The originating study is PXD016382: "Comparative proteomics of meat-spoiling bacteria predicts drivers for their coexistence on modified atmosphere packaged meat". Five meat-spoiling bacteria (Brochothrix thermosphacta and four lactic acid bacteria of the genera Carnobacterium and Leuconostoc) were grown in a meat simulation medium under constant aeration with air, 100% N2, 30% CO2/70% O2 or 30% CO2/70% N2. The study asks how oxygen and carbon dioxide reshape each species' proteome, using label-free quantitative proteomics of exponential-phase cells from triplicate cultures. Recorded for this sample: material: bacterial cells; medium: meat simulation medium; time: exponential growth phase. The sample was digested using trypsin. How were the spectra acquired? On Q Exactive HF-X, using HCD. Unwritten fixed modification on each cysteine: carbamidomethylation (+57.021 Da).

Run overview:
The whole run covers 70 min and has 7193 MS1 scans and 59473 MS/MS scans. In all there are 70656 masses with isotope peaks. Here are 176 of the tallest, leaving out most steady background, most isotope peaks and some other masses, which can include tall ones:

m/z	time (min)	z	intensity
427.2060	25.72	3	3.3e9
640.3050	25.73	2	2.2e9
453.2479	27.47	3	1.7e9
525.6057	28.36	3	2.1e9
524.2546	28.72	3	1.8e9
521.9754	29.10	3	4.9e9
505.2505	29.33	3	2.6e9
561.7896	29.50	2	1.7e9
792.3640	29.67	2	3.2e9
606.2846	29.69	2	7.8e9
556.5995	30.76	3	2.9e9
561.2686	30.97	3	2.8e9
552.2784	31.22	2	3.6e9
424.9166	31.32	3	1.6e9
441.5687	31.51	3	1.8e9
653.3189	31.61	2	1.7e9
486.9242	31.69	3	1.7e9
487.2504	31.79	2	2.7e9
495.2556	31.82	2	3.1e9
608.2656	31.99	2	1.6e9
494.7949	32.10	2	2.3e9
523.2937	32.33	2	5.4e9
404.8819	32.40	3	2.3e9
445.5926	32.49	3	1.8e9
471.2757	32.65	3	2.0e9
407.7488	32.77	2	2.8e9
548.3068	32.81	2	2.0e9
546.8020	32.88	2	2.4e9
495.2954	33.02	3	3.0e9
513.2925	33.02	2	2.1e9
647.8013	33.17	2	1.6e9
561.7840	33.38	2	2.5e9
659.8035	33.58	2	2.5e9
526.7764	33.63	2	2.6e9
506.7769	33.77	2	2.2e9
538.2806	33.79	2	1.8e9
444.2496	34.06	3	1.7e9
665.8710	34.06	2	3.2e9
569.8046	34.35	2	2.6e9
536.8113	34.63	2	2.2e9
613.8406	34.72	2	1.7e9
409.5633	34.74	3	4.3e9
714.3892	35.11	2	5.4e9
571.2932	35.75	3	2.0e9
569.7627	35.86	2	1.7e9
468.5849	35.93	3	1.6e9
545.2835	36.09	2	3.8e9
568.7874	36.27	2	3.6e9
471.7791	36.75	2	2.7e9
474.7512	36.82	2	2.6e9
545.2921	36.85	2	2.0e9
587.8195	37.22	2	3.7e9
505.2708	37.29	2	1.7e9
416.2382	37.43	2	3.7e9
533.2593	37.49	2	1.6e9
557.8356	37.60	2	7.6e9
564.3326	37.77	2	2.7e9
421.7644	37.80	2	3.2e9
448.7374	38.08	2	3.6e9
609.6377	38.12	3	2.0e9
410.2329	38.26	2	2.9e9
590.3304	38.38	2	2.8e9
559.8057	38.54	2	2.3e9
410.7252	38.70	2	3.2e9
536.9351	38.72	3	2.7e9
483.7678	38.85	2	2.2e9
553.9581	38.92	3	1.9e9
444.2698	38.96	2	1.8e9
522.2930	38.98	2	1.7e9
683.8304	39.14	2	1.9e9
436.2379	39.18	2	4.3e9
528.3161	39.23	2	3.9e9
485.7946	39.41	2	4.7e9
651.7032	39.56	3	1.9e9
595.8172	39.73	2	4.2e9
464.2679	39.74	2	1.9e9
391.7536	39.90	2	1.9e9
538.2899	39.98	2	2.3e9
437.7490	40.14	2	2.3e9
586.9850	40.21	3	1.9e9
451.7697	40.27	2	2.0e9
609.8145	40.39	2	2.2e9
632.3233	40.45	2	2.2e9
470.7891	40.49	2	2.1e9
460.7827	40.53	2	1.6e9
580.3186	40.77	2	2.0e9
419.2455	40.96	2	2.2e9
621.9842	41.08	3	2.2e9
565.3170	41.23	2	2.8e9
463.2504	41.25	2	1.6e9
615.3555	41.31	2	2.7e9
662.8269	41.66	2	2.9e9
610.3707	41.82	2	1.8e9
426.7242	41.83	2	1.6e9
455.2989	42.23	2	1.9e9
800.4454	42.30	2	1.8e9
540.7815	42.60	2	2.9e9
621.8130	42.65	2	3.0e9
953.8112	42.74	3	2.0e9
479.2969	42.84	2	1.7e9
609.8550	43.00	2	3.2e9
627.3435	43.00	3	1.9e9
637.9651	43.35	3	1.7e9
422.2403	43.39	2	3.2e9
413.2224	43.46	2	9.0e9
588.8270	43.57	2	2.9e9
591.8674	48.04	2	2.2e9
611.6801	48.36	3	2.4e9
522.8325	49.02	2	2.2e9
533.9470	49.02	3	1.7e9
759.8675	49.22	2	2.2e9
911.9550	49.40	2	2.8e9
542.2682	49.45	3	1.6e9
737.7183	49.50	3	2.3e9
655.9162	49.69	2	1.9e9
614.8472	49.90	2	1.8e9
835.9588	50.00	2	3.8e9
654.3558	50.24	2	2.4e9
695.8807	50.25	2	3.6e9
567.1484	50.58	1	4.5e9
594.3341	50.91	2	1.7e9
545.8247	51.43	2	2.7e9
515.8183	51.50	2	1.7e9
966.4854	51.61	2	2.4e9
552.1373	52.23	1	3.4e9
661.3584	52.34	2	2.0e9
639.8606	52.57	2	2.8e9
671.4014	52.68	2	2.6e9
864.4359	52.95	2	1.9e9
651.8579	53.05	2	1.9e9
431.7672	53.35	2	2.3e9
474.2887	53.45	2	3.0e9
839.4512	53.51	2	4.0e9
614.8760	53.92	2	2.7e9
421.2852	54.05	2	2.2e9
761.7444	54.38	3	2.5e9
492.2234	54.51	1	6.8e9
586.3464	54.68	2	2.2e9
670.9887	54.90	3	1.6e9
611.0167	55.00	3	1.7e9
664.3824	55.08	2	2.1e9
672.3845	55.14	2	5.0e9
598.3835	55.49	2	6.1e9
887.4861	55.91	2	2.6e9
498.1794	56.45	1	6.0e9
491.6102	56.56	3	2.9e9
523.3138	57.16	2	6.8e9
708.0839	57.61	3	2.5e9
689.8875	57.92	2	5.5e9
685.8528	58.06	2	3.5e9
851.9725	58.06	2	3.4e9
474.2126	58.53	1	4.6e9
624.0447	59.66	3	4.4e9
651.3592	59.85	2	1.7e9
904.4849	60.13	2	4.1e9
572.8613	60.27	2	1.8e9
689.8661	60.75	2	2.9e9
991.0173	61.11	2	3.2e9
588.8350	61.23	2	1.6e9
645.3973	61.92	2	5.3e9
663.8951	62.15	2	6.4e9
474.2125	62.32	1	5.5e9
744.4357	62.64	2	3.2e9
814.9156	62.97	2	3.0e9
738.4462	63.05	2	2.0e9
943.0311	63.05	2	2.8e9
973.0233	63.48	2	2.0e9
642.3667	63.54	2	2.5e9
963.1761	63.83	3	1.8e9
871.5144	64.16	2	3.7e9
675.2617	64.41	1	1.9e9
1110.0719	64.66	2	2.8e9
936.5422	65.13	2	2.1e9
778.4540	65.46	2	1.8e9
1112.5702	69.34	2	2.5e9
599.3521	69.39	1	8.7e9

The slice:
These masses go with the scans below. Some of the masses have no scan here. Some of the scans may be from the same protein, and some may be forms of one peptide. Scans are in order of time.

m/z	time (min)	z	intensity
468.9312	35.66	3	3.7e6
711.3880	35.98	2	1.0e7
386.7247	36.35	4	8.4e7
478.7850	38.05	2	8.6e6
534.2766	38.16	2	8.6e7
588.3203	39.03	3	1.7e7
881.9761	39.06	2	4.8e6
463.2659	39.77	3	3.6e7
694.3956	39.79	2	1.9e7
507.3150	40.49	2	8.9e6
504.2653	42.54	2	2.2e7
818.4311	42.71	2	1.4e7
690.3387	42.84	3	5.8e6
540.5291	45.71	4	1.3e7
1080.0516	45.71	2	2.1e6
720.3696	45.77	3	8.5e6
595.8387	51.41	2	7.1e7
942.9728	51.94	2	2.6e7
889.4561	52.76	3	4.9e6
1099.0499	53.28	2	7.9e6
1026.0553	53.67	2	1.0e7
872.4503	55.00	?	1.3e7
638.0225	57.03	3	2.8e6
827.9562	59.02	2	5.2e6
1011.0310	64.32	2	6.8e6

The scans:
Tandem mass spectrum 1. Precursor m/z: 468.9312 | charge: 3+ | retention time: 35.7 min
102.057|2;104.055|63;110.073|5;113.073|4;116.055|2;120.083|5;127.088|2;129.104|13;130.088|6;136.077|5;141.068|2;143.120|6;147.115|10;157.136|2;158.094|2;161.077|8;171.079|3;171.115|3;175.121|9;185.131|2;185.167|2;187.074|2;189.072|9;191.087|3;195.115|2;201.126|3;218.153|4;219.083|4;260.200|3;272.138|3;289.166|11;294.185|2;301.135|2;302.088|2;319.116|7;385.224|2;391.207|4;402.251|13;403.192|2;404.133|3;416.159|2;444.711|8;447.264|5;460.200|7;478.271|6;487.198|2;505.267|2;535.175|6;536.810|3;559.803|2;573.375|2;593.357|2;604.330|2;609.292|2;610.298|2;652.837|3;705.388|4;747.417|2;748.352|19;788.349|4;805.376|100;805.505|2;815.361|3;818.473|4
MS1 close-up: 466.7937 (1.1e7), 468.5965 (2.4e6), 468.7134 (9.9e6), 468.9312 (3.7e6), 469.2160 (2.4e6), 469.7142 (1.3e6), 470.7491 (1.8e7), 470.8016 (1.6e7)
Labelled peaks: y1 at 147.115; y2 at 260.200; y10++ at 536.810; y11++ at 593.357; b2 at 219.083; y1-H2O at 129.104; y1-NH3 at 130.088; a2 at 191.087; precursor-CH4SO+++ at 447.264; imm(E) at 102.057; imm(M) at 104.055
Interpretation: M(+15.99)ALANADKEAILK as its M+1 isotope (confidence 50%)

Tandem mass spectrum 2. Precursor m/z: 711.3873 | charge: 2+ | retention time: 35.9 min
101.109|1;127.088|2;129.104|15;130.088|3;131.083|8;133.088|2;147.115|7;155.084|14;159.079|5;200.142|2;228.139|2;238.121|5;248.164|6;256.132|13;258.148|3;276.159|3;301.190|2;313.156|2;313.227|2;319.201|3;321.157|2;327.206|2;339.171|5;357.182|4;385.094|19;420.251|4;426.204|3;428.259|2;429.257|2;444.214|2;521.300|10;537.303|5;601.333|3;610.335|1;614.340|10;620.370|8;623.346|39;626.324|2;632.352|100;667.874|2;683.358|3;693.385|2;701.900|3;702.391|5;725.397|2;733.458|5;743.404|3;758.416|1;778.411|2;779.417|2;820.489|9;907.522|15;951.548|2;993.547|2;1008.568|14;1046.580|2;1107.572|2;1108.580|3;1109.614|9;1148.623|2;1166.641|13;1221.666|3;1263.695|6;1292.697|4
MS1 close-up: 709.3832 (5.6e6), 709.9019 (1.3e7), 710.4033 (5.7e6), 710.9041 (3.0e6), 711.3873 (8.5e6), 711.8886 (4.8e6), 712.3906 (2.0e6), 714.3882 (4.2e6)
Labelled peaks: y1 at 147.115; y2 at 248.164; y3 at 319.201; y4 at 420.251; y5 at 521.300; y6 at 620.370; y7 at 733.458; y8 at 820.489; y9 at 907.522; y10 at 1008.568; y11 at 1109.614; y12 at 1166.641; y13 at 1263.695; y13++ at 632.352; y14++ at 667.874; b2 at 159.079; b3 at 256.132; b4 at 313.156; y1-H2O at 129.104; y1-NH3 at 130.088; y3-H2O at 301.190; y12-H2O at 1148.623; y13-H2O++ at 623.346; b3-H2O at 238.121; a2 at 131.083; a3 at 228.139; int PG-CO at 127.088; int PG at 155.084; int PGTT at 357.182; int PGTTS at 444.214; imm(K) at 101.109
Interpretation: SAPGTTSSLVTTATK (confidence 99%)

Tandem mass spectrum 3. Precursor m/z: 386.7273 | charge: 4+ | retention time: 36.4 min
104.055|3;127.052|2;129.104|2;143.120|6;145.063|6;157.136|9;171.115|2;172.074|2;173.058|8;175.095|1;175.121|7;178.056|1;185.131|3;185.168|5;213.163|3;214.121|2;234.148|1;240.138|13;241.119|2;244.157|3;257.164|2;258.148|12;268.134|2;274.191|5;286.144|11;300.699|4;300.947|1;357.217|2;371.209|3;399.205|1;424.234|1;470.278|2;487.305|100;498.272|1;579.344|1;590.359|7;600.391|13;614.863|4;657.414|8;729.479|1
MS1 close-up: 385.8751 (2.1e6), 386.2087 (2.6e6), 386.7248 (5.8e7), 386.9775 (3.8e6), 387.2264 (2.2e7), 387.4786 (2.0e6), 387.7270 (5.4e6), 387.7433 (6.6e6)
Labelled peaks: y1 at 175.121; y10++ at 579.344; y11++ at 614.863; b8-H2O++ at 399.205; imm(M) at 104.055
Interpretation: MALANADKEAILKR (confidence 60%)

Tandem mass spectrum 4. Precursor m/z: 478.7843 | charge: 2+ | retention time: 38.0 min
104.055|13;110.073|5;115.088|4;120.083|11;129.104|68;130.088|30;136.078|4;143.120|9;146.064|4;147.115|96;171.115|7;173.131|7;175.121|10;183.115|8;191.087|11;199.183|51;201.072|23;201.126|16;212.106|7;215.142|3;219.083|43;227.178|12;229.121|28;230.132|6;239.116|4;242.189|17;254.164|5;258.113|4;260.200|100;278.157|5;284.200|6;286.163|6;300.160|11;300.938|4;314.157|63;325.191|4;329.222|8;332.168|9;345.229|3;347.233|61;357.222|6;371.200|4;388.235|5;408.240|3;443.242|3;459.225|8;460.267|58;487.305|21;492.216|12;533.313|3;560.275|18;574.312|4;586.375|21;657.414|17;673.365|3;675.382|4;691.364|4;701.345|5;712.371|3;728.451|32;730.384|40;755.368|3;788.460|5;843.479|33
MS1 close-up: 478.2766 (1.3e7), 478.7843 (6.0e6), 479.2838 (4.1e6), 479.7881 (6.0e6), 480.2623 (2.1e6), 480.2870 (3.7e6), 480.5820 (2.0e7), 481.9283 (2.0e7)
Labelled peaks: y1 at 175.121; y3 at 388.235; y4 at 487.305; y5 at 586.375; y6 at 657.414; y7 at 728.451; y8 at 843.479; b2 at 229.121; b3 at 300.160; b4 at 371.200; a2 at 201.126
Interpretation: IDAAVVNVR (confidence 90%)

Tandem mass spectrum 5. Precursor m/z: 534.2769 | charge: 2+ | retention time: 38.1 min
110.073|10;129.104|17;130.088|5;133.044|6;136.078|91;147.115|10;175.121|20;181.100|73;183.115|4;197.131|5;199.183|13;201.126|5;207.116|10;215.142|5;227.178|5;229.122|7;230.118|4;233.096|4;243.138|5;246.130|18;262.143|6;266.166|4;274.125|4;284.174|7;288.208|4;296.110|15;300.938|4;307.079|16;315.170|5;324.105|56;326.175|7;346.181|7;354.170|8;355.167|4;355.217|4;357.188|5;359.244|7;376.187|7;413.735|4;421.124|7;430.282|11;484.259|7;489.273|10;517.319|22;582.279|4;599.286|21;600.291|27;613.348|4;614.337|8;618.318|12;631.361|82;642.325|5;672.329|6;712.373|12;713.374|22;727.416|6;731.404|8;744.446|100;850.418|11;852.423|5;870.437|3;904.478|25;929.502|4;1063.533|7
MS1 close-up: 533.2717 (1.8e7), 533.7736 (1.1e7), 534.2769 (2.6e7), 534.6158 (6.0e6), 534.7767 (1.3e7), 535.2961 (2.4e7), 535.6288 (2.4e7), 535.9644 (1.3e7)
Labelled peaks: y1 at 175.121; y2 at 288.208; y3 at 359.244; y4 at 430.282; y5 at 517.319; y6 at 631.361; y7 at 744.446; y8 at 904.478; b2 at 324.105; y6-H2O at 613.348; y6-NH3 at 614.337; y7-NH3 at 727.416; a2 at 296.110; int SAA at 230.118; int CI-CO at 246.130; int CI at 274.125; int INS at 315.170; imm(C(cam)) at 133.044; imm(Y) at 136.078
Interpretation: YCINSAALR (confidence 99%)
Probable co-eluting peptide: LDEKGEPTLELNDK [z=3] - y1 at 147.115; b2 at 229.122; y2 at 262.143; y3 at 376.187; y4 at 489.273; y5 at 618.318; b6 at 672.329; y6 at 731.404; b8 at 870.437; y8 at 929.502

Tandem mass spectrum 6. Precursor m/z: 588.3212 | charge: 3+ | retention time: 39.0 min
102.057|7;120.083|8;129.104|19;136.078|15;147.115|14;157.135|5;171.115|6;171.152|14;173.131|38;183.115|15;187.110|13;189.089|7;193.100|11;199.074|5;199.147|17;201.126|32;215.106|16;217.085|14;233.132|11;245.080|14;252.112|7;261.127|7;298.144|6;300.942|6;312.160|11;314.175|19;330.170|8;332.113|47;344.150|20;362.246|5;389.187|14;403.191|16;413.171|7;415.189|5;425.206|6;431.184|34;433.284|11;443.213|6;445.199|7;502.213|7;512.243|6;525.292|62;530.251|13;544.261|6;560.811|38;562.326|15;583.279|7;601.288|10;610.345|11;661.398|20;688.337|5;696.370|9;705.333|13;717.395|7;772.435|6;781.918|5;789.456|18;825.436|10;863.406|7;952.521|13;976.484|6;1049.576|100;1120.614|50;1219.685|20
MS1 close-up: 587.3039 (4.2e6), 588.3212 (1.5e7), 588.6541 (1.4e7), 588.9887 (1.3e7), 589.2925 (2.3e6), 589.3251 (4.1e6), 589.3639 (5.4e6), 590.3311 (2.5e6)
Labelled peaks: y1 at 147.115; y3 at 362.246; y4 at 433.284; y5 at 562.326; y6 at 661.398; y7 at 789.456; y8 at 952.521; y9 at 1049.576; y9++ at 525.292; y10 at 1120.614; y10++ at 560.811; y11 at 1219.685; y11++ at 610.345; y13++ at 717.395; y14++ at 781.918; y15++ at 825.436; b2 at 201.126; b3 at 330.170; b4 at 445.199; y1-H2O at 129.104; y7-NH3 at 772.435; b2-H2O at 183.115; b3-H2O at 312.160; b7-H2O at 696.370; a2 at 173.131; int VA at 171.115; int VV-CO at 171.152; int DV-CO at 187.110; int SE-CO at 189.089; int SE-H2O at 199.074; int VV at 199.147; int DV at 215.106; int SE at 217.085; int PY-CO at 233.132; int ED at 245.080; int PY at 261.127; int DVV at 314.175; int SED at 332.113; int EDV at 344.150; int PYQ at 389.187; int SEDV at 431.184; int PYQVEA at 688.337; imm(E) at 102.057; imm(Y) at 136.078
Interpretation: ISEDVVAPYQVEASKK (confidence 99%)

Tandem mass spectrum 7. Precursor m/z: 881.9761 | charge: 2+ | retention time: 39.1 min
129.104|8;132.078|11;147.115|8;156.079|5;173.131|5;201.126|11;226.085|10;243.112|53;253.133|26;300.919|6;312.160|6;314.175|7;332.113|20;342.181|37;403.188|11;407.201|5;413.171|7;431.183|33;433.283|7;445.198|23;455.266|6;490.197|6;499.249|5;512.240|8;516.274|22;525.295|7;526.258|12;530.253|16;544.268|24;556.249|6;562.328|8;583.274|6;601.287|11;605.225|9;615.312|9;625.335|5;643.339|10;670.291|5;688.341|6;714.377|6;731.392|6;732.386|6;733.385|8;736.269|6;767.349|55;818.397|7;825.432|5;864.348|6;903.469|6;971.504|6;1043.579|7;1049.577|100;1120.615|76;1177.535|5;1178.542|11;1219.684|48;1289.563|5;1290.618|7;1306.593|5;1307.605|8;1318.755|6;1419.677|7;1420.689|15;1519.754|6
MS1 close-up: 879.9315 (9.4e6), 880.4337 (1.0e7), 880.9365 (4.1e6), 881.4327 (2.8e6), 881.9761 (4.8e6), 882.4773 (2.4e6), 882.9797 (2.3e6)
Same neutral mass as scan 6, at another charge and at about the same time. Recurring here: scan 6's y1, y4, y5, y9, y9++, y10, y11 and y15++.
Labelled peaks: y1 at 147.115; y4 at 433.283; y5 at 562.328; y9 at 1049.577; y9++ at 525.295; y10 at 1120.615; y11 at 1219.684; y12 at 1318.755; y15++ at 825.432; b2 at 201.126; b4 at 445.198; b5 at 544.268; b6 at 643.339; b7 at 714.377; y1-H2O at 129.104; b3-H2O at 312.160; b5-H2O at 526.258; a2 at 173.131; a5 at 516.274; int DVV at 314.175; int SED at 332.113; int SEDV at 431.183; int PYQVEA at 688.341
Interpretation: ISEDVVAPYQVEASKK (confidence 99%)

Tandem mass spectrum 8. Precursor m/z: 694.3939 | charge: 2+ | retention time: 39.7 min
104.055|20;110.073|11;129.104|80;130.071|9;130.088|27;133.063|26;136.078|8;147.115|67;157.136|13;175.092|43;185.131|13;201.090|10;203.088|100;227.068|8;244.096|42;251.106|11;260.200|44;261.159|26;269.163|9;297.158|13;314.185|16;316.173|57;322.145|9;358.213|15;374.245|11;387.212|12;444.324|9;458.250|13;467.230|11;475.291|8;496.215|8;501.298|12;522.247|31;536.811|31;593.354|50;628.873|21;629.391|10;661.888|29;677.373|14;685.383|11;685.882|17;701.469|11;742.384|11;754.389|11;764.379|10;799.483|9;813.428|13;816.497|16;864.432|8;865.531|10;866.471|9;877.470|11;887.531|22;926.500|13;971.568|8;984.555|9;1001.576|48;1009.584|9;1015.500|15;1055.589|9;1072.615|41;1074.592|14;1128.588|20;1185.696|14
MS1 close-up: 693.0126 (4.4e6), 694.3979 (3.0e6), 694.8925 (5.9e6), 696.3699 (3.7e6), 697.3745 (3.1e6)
Labelled peaks: y1 at 147.115; y2 at 260.200; y4 at 444.324; y6 at 701.469; y7 at 816.497; y8 at 887.531; y9 at 1001.576; y10 at 1072.615; y10++ at 536.811; y11 at 1185.696; y11++ at 593.354; y12++ at 628.873; b2 at 203.088; b3 at 316.173; b4 at 387.212; b10 at 1015.500; b11 at 1128.588; y1-H2O at 129.104; y1-NH3 at 130.088; y9-NH3 at 984.555; y10-NH3 at 1055.589; a2 at 175.092; precursor-H2O++ at 685.383; precursor-NH3++ at 685.882; int AL-CO at 157.136; int AL at 185.131; int EA at 201.090; imm(M) at 104.055
Interpretation: MALANADKEAILK (confidence 99%)
Probable co-eluting peptide: KANPVILEPMM(+15.99)K [z=2] - b3 at 314.185; y4 at 522.247; y6 at 764.379; b8 at 865.531; y7 at 877.470

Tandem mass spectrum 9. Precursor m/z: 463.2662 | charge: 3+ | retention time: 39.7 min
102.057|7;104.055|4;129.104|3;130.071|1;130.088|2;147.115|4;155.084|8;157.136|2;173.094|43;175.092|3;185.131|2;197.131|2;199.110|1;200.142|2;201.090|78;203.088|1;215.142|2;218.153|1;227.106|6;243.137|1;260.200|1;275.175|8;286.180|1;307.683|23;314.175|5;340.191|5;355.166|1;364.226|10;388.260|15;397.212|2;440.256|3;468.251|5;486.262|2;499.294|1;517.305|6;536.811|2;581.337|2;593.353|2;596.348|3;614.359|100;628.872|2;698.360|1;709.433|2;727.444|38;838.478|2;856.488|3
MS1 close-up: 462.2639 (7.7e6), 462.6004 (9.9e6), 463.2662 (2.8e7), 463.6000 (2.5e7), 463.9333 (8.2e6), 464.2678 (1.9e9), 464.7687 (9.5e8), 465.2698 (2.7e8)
Same neutral mass as scan 8, at another charge and at about the same time. Shared peaks include that scan's b2, y1, y2, y10++, y11++ and y12++.
Labelled peaks: y1 at 147.115; y2 at 260.200; y10++ at 536.811; y11++ at 593.353; y12++ at 628.872; b2 at 203.088; y1-H2O at 129.104; y1-NH3 at 130.088; a2 at 175.092; imm(E) at 102.057; imm(M) at 104.055
Interpretation: MALANADKEAILK (confidence 90%)

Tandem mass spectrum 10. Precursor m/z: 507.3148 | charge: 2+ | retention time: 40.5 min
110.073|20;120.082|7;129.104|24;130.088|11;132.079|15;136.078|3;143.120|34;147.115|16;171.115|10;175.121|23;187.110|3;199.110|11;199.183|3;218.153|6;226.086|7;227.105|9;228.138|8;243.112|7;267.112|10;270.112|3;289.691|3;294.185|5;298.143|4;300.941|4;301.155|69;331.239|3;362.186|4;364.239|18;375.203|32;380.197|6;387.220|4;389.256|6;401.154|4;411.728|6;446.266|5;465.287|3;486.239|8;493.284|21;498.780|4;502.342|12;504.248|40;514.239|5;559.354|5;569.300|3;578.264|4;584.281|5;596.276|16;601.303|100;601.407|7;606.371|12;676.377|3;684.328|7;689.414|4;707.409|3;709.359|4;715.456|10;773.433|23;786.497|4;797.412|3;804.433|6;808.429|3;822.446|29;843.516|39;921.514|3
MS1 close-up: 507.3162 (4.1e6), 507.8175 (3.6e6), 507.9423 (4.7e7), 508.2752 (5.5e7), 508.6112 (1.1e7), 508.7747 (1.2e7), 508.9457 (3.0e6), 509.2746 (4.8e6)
Labelled peaks: y1 at 175.121; y3 at 389.256; y4 at 502.342; y5 at 601.407; y6 at 715.456; y7 at 786.497; y8 at 843.516; b2 at 171.115; b3 at 228.138; a2 at 143.120
Interpretation: AVGANVILTR (confidence 99%)
Probable co-eluting peptide: LLHELTDVPEAER [z=3] - b3 at 364.239; y3 at 375.203; b4 at 493.284; y4 at 504.248; y5 at 601.303; b5 at 606.371; b7 at 822.446; b8 at 921.514

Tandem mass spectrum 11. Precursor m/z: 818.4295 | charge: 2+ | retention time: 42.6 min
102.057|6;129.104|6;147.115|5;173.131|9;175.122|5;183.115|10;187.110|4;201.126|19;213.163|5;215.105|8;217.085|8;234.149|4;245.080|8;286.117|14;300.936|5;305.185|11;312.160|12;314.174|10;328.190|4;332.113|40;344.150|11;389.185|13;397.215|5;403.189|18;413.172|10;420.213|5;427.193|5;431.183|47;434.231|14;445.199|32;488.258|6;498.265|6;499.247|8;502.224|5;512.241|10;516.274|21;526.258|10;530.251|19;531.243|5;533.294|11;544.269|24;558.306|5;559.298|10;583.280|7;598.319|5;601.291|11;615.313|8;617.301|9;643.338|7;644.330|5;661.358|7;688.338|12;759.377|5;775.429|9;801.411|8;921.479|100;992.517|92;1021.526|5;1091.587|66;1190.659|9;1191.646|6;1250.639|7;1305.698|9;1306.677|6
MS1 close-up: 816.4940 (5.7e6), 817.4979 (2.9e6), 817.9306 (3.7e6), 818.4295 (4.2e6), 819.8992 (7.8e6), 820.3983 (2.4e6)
Labelled peaks: y1 at 147.115; y2 at 234.149; y3 at 305.185; y4 at 434.231; y6 at 661.358; y8 at 921.479; y9 at 992.517; y10 at 1091.587; y11 at 1190.659; b2 at 201.126; b4 at 445.199; b5 at 544.269; b6 at 643.338; y1-H2O at 129.104; y5-NH3 at 516.274; y6-NH3 at 644.330; b2-H2O at 183.115; b3-H2O at 312.160; b5-H2O at 526.258; a2 at 173.131; int DV-CO at 187.110; int DV at 215.105; int SE at 217.085; int ED at 245.080; int DVV at 314.174; int SED at 332.113; int EDV at 344.150; int PYQ at 389.185; int SEDV at 431.183; int PYQV at 488.258; int PYQVE at 617.301; int PYQVEA at 688.338; imm(E) at 102.057
Interpretation: ISEDVVAPYQVEASK as its M+1 isotope (confidence 99%)

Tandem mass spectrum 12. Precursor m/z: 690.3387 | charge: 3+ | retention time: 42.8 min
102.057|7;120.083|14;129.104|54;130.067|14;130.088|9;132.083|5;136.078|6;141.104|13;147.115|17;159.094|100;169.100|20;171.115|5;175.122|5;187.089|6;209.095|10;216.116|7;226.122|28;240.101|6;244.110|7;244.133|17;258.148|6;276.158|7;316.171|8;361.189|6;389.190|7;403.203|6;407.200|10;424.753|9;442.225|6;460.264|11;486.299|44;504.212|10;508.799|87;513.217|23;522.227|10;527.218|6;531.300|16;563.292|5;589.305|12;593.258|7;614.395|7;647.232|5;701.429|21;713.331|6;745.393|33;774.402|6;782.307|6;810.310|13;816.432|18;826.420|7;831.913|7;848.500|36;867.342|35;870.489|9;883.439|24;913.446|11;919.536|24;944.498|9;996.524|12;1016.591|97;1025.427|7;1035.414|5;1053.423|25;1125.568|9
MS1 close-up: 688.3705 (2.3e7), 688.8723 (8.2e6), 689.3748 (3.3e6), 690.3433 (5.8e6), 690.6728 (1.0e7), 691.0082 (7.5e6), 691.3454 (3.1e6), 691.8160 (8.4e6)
Labelled peaks: y1 at 147.115; y2 at 276.158; y4 at 486.299; y5 at 614.395; y6 at 701.429; y7 at 848.500; y7++ at 424.753; y8 at 919.536; y9 at 1016.591; y9++ at 508.799; y14++ at 774.402; y15++ at 831.913; y16++ at 913.446; b2 at 244.133; b3 at 407.200; b4 at 522.227; b8 at 867.342; b9 at 1053.423; b9++ at 527.218; y1-H2O at 129.104; y1-NH3 at 130.088; y2-H2O at 258.148; b2-H2O at 226.122; b3-H2O at 389.190; b4-H2O at 504.212; b9-H2O at 1035.414; a9 at 1025.427; int PA-CO at 141.104; int PA at 169.100; int GW-CO at 216.116; int GW at 244.110; int PAF at 316.171; int PAFS at 403.203; int FSKP at 460.264; int PAFSK at 531.300; imm(E) at 102.057; imm(F) at 120.083; imm(Y) at 136.078; imm(W) at 159.094
Interpretation: DKYDAGCGWPAFSKPIEK (confidence 99%)
Probable co-eluting peptide: RPNTDELGLEQAGVEVGER [z=3] - y1 at 175.122; y3 at 361.189; y5 at 589.305; b6 at 713.331; y7 at 745.393; y8 at 816.432; b7 at 826.420; b8 at 883.439; y9 at 944.498; b9 at 996.524; b10 at 1125.568

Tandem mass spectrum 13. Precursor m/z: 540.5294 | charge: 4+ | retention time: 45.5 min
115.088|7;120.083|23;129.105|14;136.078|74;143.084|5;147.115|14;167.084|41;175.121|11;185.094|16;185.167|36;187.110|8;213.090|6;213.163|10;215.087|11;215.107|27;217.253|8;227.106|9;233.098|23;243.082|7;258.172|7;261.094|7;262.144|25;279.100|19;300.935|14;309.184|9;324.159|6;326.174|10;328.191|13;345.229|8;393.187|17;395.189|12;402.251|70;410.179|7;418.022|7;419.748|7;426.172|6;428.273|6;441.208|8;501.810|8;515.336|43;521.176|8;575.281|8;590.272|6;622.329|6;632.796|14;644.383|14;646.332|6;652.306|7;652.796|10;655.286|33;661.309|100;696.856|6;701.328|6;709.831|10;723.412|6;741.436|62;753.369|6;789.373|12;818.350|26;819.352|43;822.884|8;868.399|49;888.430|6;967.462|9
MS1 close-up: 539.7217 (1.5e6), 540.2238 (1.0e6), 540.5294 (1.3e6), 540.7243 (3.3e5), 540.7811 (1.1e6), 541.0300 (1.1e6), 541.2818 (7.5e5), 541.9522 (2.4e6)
Labelled peaks: y1 at 175.121; y3 at 345.229; y4 at 402.251; y5 at 515.336; y5++ at 258.172; y6 at 644.383; y7 at 741.436; y8++ at 419.748; b2 at 143.084; b8 at 789.373; b8++ at 395.189; b11++ at 575.281; b12++ at 632.796; b13++ at 661.309; b13+++ at 441.208; b14++ at 709.831; b16++ at 822.884; b13-NH3++ at 652.796; b14-NH3++ at 701.328; a2 at 115.088; int PE at 227.106; int PPE at 324.159; imm(F) at 120.083
Interpretation: AADSHLGHVFNDGPPELGGLR (confidence 99%)
Probable co-eluting peptide: IVDMAEGFAK [z=2] - y1 at 147.115; b2 at 213.163; b3 at 328.191; y6 at 622.329; y7 at 753.369; y8 at 868.399; y9 at 967.462

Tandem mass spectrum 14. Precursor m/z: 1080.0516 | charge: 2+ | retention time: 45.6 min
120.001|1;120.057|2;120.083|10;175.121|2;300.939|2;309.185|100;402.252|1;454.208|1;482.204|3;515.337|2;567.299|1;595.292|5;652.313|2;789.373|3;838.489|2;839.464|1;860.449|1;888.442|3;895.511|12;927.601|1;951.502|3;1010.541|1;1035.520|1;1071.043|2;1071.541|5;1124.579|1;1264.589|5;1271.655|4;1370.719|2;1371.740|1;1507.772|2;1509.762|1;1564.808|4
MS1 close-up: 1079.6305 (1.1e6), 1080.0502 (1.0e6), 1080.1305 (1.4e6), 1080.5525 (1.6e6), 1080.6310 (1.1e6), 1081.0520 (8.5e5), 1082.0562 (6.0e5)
The same neutral mass as scan 13, at another charge and at about the same time. Recurring here: that scan's b8, y1, y4 and y5.
Labelled peaks: y1 at 175.121; y4 at 402.252; y5 at 515.337; y8 at 838.489; y9 at 895.511; y10 at 1010.541; y11 at 1124.579; y12 at 1271.655; y13 at 1370.719; y15 at 1564.808; y18++ at 951.502; b5 at 482.204; b6 at 595.292; b7 at 652.313; b8 at 789.373; b9 at 888.442; b10 at 1035.520; b12 at 1264.589; a5 at 454.208; a6 at 567.299; a9 at 860.449; precursor-H2O++ at 1071.043; precursor-NH3++ at 1071.541; imm(F) at 120.083
Interpretation: AADSHLGHVFNDGPPELGGLR (confidence 99%)

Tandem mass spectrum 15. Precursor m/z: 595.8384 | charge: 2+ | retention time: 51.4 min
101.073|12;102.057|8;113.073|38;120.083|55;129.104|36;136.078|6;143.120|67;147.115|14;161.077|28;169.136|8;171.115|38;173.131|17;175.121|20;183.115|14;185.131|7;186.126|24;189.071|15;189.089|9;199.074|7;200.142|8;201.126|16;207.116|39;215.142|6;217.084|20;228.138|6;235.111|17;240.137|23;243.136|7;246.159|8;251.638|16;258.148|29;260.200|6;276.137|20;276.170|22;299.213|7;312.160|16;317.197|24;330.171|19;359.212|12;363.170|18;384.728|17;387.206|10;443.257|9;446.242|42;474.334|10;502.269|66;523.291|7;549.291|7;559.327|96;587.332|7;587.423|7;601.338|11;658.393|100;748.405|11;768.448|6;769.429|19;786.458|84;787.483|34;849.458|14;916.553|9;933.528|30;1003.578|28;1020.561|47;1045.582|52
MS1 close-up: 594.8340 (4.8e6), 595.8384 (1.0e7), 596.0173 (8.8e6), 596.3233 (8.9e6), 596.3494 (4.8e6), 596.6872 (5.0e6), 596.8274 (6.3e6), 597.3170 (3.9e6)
Labelled peaks: y1 at 175.121; y2 at 246.159; y3 at 317.197; y4 at 446.242; y5 at 559.327; y6 at 658.393; y7 at 786.458; y8 at 933.528; y9 at 1020.561; b2 at 171.115; b3 at 258.148; y7-H2O at 768.448; y7-NH3 at 769.429; y7-H2O++ at 384.728; y9-NH3++ at 502.269; b3-H2O at 240.137; b4-H2O at 387.206; a2 at 143.120; int LS-CO at 173.131; int LS-H2O at 183.115; int QV-CO at 200.142; int LS at 201.126; int SF-CO at 207.116; int IE-CO at 215.142; int QV at 228.138; int SF at 235.111; int IE at 243.136; int FQ at 276.137; int SFQ at 363.170; imm(Q) at 101.073; imm(E) at 102.057; imm(F) at 120.083
Interpretation: GLSFQVIEAAR (confidence 99%)
Probable co-eluting peptide: GMSEEALTLIK [z=2] - y1 at 147.115; b2 at 189.071; y2 at 260.200; y4 at 474.334; y5 at 587.423; y8 at 916.553; y9 at 1003.578

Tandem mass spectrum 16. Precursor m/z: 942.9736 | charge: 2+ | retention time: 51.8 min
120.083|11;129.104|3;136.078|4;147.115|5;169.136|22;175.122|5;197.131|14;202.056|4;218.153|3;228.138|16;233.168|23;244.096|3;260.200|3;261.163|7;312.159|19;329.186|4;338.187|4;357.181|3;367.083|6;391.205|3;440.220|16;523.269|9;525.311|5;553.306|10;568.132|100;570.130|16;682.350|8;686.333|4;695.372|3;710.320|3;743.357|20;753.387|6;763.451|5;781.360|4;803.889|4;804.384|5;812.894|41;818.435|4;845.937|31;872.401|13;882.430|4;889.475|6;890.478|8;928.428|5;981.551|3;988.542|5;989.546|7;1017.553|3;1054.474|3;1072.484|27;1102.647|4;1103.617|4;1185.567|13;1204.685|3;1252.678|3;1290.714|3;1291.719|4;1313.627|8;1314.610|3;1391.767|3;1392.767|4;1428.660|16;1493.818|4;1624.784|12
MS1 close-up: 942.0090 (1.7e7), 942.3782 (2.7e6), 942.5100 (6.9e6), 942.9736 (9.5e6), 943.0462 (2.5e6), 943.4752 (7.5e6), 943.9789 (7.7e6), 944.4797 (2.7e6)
Labelled peaks: y1 at 175.122; y2 at 338.187; y4 at 523.269; y5 at 686.333; y6 at 743.357; y7 at 872.401; y9 at 1072.484; y10 at 1185.567; y11 at 1313.627; y12 at 1428.660; y14 at 1624.784; y14++ at 812.894; b2 at 261.163; y9-H2O at 1054.474; y14-H2O++ at 803.889; y14-NH3++ at 804.384; a2 at 233.168; int PVD at 312.159; int DQL at 357.181; int PVDQ at 440.220; int PVDQL at 553.306; int PVDQLE at 682.350; imm(F) at 120.083; imm(Y) at 136.078
Interpretation: FIPVDQLEAEGYGQYR (confidence 99%)
Probable co-eluting peptide: LNYTTSTLVASENLDLK [z=2] - y1 at 147.115; b2 at 228.138; y2 at 260.200; b3 at 391.205; y7 at 818.435; y8 at 889.475; y9 at 988.542

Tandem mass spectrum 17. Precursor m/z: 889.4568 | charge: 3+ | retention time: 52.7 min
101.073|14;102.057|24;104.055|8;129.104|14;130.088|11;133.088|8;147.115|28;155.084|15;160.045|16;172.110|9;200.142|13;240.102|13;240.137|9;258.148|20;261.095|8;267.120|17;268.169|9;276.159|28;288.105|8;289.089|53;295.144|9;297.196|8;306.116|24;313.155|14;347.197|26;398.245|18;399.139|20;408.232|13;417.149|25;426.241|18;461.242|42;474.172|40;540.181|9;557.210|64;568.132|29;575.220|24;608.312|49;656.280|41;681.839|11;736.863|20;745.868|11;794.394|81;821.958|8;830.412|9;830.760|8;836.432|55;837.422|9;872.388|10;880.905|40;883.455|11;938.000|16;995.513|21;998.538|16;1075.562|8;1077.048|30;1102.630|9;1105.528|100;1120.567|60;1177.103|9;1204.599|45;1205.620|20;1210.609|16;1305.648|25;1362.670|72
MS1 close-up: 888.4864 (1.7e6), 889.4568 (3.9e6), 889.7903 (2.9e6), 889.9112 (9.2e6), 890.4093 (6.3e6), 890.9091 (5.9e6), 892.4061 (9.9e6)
Labelled peaks: y1 at 147.115; y2 at 276.159; y15++ at 821.958; y17++ at 938.000; y18++ at 995.513; y19++ at 1077.048; y20++ at 1120.567; y21++ at 1177.103; y22++ at 1205.620; y23+++ at 836.432; b4 at 313.155; b5 at 426.241; y1-H2O at 129.104; y1-NH3 at 130.088; y2-H2O at 258.148; b4-H2O at 295.144; b5-H2O at 408.232; a5 at 398.245; precursor-NH3+++ at 883.455; imm(Q) at 101.073; imm(E) at 102.057; imm(M) at 104.055
Interpretation: TGPGLSYDTMTQIGAGDRVNILEEK as its M+1 isotope (confidence 90%)

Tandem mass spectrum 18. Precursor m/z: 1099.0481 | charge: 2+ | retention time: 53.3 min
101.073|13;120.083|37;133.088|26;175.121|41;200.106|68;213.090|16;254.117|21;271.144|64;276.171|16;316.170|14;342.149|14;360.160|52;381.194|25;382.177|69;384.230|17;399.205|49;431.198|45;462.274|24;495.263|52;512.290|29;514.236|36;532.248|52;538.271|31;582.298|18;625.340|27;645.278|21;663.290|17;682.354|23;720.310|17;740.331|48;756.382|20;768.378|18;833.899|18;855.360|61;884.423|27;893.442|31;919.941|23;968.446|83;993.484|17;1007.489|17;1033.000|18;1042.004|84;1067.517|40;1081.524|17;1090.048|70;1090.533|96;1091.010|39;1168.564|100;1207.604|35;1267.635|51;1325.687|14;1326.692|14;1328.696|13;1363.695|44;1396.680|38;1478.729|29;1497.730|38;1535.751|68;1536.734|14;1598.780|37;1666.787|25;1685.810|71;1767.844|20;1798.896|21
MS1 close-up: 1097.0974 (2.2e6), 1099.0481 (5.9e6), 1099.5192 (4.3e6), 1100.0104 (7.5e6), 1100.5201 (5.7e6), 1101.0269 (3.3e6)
Labelled peaks: y1 at 175.121; y4 at 538.271; y6 at 740.331; y7 at 855.360; y8 at 968.446; y9 at 1067.517; y10 at 1168.564; y11 at 1267.635; y12 at 1396.680; y13 at 1497.730; y14 at 1598.780; y15 at 1685.810; y16 at 1798.896; b2 at 200.106; b3 at 271.144; b4 at 399.205; b5 at 512.290; b3-NH3 at 254.117; b4-H2O at 381.194; b4-NH3 at 382.177; b5-NH3 at 495.263; b6-NH3 at 582.298; a1 at 101.073; precursor-H2O++ at 1090.048; precursor-NH3++ at 1090.533; int AAQL at 384.230; imm(F) at 120.083
Interpretation: QAAQLSTTEVTVIDSDFTDR (confidence 99%)

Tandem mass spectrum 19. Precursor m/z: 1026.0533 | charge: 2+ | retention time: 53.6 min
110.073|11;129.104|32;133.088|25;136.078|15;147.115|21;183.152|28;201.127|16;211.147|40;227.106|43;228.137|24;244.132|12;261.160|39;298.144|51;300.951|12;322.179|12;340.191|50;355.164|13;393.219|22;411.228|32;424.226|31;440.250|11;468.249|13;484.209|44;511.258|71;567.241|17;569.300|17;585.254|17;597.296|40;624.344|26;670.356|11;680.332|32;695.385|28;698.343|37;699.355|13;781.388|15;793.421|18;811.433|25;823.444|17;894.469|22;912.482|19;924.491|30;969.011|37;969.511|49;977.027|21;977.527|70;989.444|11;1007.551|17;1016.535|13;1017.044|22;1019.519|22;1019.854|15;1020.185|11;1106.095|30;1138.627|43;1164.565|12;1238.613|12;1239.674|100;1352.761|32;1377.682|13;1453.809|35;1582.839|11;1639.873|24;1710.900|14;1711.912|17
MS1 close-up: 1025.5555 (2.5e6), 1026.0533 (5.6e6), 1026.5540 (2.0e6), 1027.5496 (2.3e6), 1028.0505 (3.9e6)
Labelled peaks: y1 at 147.115; y2 at 261.160; y3 at 424.226; y4 at 511.258; y5 at 624.344; y6 at 695.385; y7 at 823.444; y8 at 924.491; y10 at 1138.627; y11 at 1239.674; y12 at 1352.761; y13 at 1453.809; y15 at 1639.873; y16 at 1710.900; y18++ at 969.011; b2 at 211.147; b3 at 340.191; b4 at 411.228; b5 at 468.249; b6 at 597.296; b7 at 698.343; b8 at 811.433; b9 at 912.482; y1-H2O at 129.104; y2-NH3 at 244.132; b3-H2O at 322.179; b4-H2O at 393.219; b7-H2O at 680.332; b8-H2O at 793.421; b9-H2O at 894.469; b10-H2O at 1007.551; a2 at 183.152; a6 at 569.300; precursor-NH3++ at 1017.044; int LS at 201.127; int PE at 227.106; int PEA at 298.144; int PEAG at 355.164; int PEAGE at 484.209; imm(Y) at 136.078; y18++ 13C at 969.511; y16 13C at 1711.912
Interpretation: LPEAGETITITTQALSYNK as its M+1 isotope (confidence 99%)

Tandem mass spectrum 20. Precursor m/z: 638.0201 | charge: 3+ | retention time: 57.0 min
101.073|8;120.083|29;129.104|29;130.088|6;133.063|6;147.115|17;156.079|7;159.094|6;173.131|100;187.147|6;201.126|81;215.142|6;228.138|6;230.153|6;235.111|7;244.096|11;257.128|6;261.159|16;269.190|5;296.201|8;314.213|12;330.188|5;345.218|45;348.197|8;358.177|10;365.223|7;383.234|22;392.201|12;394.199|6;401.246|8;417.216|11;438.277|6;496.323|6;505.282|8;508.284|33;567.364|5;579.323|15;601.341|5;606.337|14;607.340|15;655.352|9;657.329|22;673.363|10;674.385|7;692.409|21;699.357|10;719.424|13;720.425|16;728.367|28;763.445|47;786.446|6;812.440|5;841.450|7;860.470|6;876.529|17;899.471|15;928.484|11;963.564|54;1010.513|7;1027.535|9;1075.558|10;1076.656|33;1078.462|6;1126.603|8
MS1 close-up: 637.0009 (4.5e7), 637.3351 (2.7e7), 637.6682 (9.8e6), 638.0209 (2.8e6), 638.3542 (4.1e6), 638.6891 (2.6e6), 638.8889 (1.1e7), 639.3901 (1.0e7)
Labelled peaks: y1 at 147.115; y5 at 699.357; y6 at 812.440; y7 at 899.471; y8 at 1027.535; y9 at 1126.603; b6 at 673.363; b7 at 786.446; y1-H2O at 129.104; y1-NH3 at 130.088; y8-NH3 at 1010.513; b6-H2O at 655.352; a2 at 230.153; imm(Q) at 101.073; imm(F) at 120.083
Interpretation: EKISNTIVQSLNQYFK (confidence 90%)
Probable co-eluting peptide: SIISIALAYPTK [z=2] - b2 at 201.126; b3 at 314.213; y3 at 345.218; b4 at 401.246; y4 at 508.284; y5 at 579.323; y6 at 692.409; y7 at 763.445; y8 at 876.529; y9 at 963.564; y10 at 1076.656

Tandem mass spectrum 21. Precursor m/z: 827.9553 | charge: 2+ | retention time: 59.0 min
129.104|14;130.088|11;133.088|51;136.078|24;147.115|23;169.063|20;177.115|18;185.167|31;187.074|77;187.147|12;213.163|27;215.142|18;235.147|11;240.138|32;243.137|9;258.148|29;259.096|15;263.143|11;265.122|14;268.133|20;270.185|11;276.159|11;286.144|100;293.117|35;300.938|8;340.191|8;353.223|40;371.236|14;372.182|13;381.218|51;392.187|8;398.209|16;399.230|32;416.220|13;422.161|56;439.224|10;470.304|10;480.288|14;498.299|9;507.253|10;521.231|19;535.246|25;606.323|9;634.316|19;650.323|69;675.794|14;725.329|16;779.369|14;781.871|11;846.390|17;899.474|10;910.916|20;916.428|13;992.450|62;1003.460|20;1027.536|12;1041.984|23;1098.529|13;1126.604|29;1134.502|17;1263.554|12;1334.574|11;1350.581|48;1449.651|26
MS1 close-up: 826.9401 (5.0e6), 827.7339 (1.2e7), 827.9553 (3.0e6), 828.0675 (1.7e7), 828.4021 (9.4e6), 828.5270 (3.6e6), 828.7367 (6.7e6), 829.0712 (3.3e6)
Compared with scan 20, the neutral mass is about 257.14 Da lighter. Shared peaks include that scan's y1, y7, y8 and y9. Moved by the same mass: that scan's b6 to 416.220 (b4 here).
Labelled peaks: y1 at 147.115; y7 at 899.474; y8 at 1027.536; y9 at 1126.604; b4 at 416.220; y1-H2O at 129.104; y1-NH3 at 130.088; b4-H2O at 398.209; imm(Y) at 136.078
Interpretation: ISNTIVQSLNQYFK (confidence 90%)
Probable co-eluting peptide: EGVLVYEEIVSEMSHEPNYEK [z=3] - b2 at 187.074; y2 at 276.159; b3 at 286.144; b4 at 399.230; y3 at 439.224; b5 at 498.299; y5 at 650.323; y6 at 779.369; y7 at 916.428; y8 at 1003.460; y9 at 1134.502; y10 at 1263.554; y11 at 1350.581; y12 at 1449.651

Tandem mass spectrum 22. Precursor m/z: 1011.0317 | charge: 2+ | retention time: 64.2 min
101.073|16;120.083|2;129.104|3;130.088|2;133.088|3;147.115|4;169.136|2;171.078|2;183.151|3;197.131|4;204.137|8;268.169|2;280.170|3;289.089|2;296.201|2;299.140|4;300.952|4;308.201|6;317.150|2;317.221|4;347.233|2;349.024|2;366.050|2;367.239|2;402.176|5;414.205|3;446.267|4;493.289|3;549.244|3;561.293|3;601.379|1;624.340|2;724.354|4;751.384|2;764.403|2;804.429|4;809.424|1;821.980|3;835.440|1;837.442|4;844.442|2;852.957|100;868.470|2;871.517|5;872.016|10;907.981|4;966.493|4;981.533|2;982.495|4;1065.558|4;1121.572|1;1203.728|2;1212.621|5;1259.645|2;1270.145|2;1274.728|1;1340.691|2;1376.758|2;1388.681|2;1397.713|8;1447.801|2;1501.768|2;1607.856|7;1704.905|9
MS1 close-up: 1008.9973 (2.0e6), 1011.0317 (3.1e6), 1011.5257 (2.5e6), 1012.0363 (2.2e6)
Labelled peaks: y1 at 147.115; y2 at 204.137; y3 at 317.221; y4 at 446.267; y5 at 561.293; y6 at 724.354; y7 at 837.442; y8 at 966.493; y9 at 1065.558; y10 at 1212.621; y11 at 1340.691; y12 at 1397.713; y14 at 1607.856; y14++ at 804.429; y15 at 1704.905; y15++ at 852.957; b3 at 317.150; b4 at 414.205; b6 at 624.340; b8 at 809.424; y1-H2O at 129.104; y1-NH3 at 130.088; y15-NH3++ at 844.442; y16-H2O++ at 907.981; b2-H2O at 171.078; b3-H2O at 299.140; int PIG at 268.169; int PPI at 308.201; imm(Q) at 101.073; imm(F) at 120.083
Interpretation: TSQPPIGQFVELYDELGK (confidence 99%)

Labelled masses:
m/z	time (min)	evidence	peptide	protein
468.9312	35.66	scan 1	M(+15.99)ALANADKEAILK as its M+1 isotope (uncertain)	DegV family protein (A0A5F0MLK1), if the peptide is right
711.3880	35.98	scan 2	SAPGTTSSLVTTATK	N-acetylmuramoyl-L-alanine amidase (A0A7Z8G456)
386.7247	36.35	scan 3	MALANADKEAILKR (uncertain)	DegV family protein (A0A5F0MLK1), if the peptide is right
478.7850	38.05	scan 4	IDAAVVNVR	N-acetylmuramoyl-L-alanine amidase (A0A7Z8G456)
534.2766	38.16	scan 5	YCINSAALR	msrB
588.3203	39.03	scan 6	ISEDVVAPYQVEASKK	Acyl-ACP thioesterase (A0A7Z8G517)
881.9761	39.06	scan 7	ISEDVVAPYQVEASKK	Acyl-ACP thioesterase (A0A7Z8G517)
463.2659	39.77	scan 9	MALANADKEAILK	DegV family protein (A0A5F0MLK1)
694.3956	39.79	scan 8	MALANADKEAILK	DegV family protein (A0A5F0MLK1)
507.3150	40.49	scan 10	AVGANVILTR	a variant or close relative of N-acetylmuramoyl-L-alanine amidase (A0A7Z8G456)
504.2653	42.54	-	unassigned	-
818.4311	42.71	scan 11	ISEDVVAPYQVEASK as its M+1 isotope	Acyl-ACP thioesterase (A0A7Z8G517)
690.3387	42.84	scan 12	DKYDAGCGWPAFSKPIEK	msrB
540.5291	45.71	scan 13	AADSHLGHVFNDGPPELGGLR	msrB
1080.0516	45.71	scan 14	AADSHLGHVFNDGPPELGGLR	msrB
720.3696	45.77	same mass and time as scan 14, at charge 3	AADSHLGHVFNDGPPELGGLR	msrB
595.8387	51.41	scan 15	GLSFQVIEAAR	DegV family protein (A0A5F0MLK1)
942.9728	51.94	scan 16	FIPVDQLEAEGYGQYR	msrB
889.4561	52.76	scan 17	TGPGLSYDTMTQIGAGDRVNILEEK as its M+1 isotope	N-acetylmuramoyl-L-alanine amidase (A0A7Z8G456)
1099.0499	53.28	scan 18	QAAQLSTTEVTVIDSDFTDR	DegV family protein (A0A5F0MLK1)
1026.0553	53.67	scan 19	LPEAGETITITTQALSYNK as its M+1 isotope	Acyl-ACP thioesterase (A0A7Z8G517)
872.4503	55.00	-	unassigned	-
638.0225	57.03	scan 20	EKISNTIVQSLNQYFK	N-acetylmuramoyl-L-alanine amidase (A0A7Z8G456)
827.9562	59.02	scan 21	ISNTIVQSLNQYFK	N-acetylmuramoyl-L-alanine amidase (A0A7Z8G456)
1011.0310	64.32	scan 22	TSQPPIGQFVELYDELGK	DegV family protein (A0A5F0MLK1)

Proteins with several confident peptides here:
- Scans 2, 4, 10, 17, 20 and 21: 6 peptides of N-acetylmuramoyl-L-alanine amidase (CKN69_09625, A0A7Z8G456) or of its close relatives.
- Scans 5, 12, 13, 14 and 16: 4 peptides of Peptide methionine sulfoxide reductase MsrB (msrB, A0A2R8A1G6). These scans cover residues 57-74 and 96-141 of its 145 residues.
- Scans 6, 7, 11 and 19: 3 peptides of Acyl-ACP thioesterase (CKN69_04045, A0A7Z8G517). These scans cover residues 69-87 and 124-139 of its 251 residues.
- Scans 8, 9, 15, 18 and 22: 4 peptides of DegV family protein (CKN69_10285, A0A5F0MLK1). These scans cover residues 62-79 and 102-145 of its 280 residues. Scans 1 and 3 may belong here too.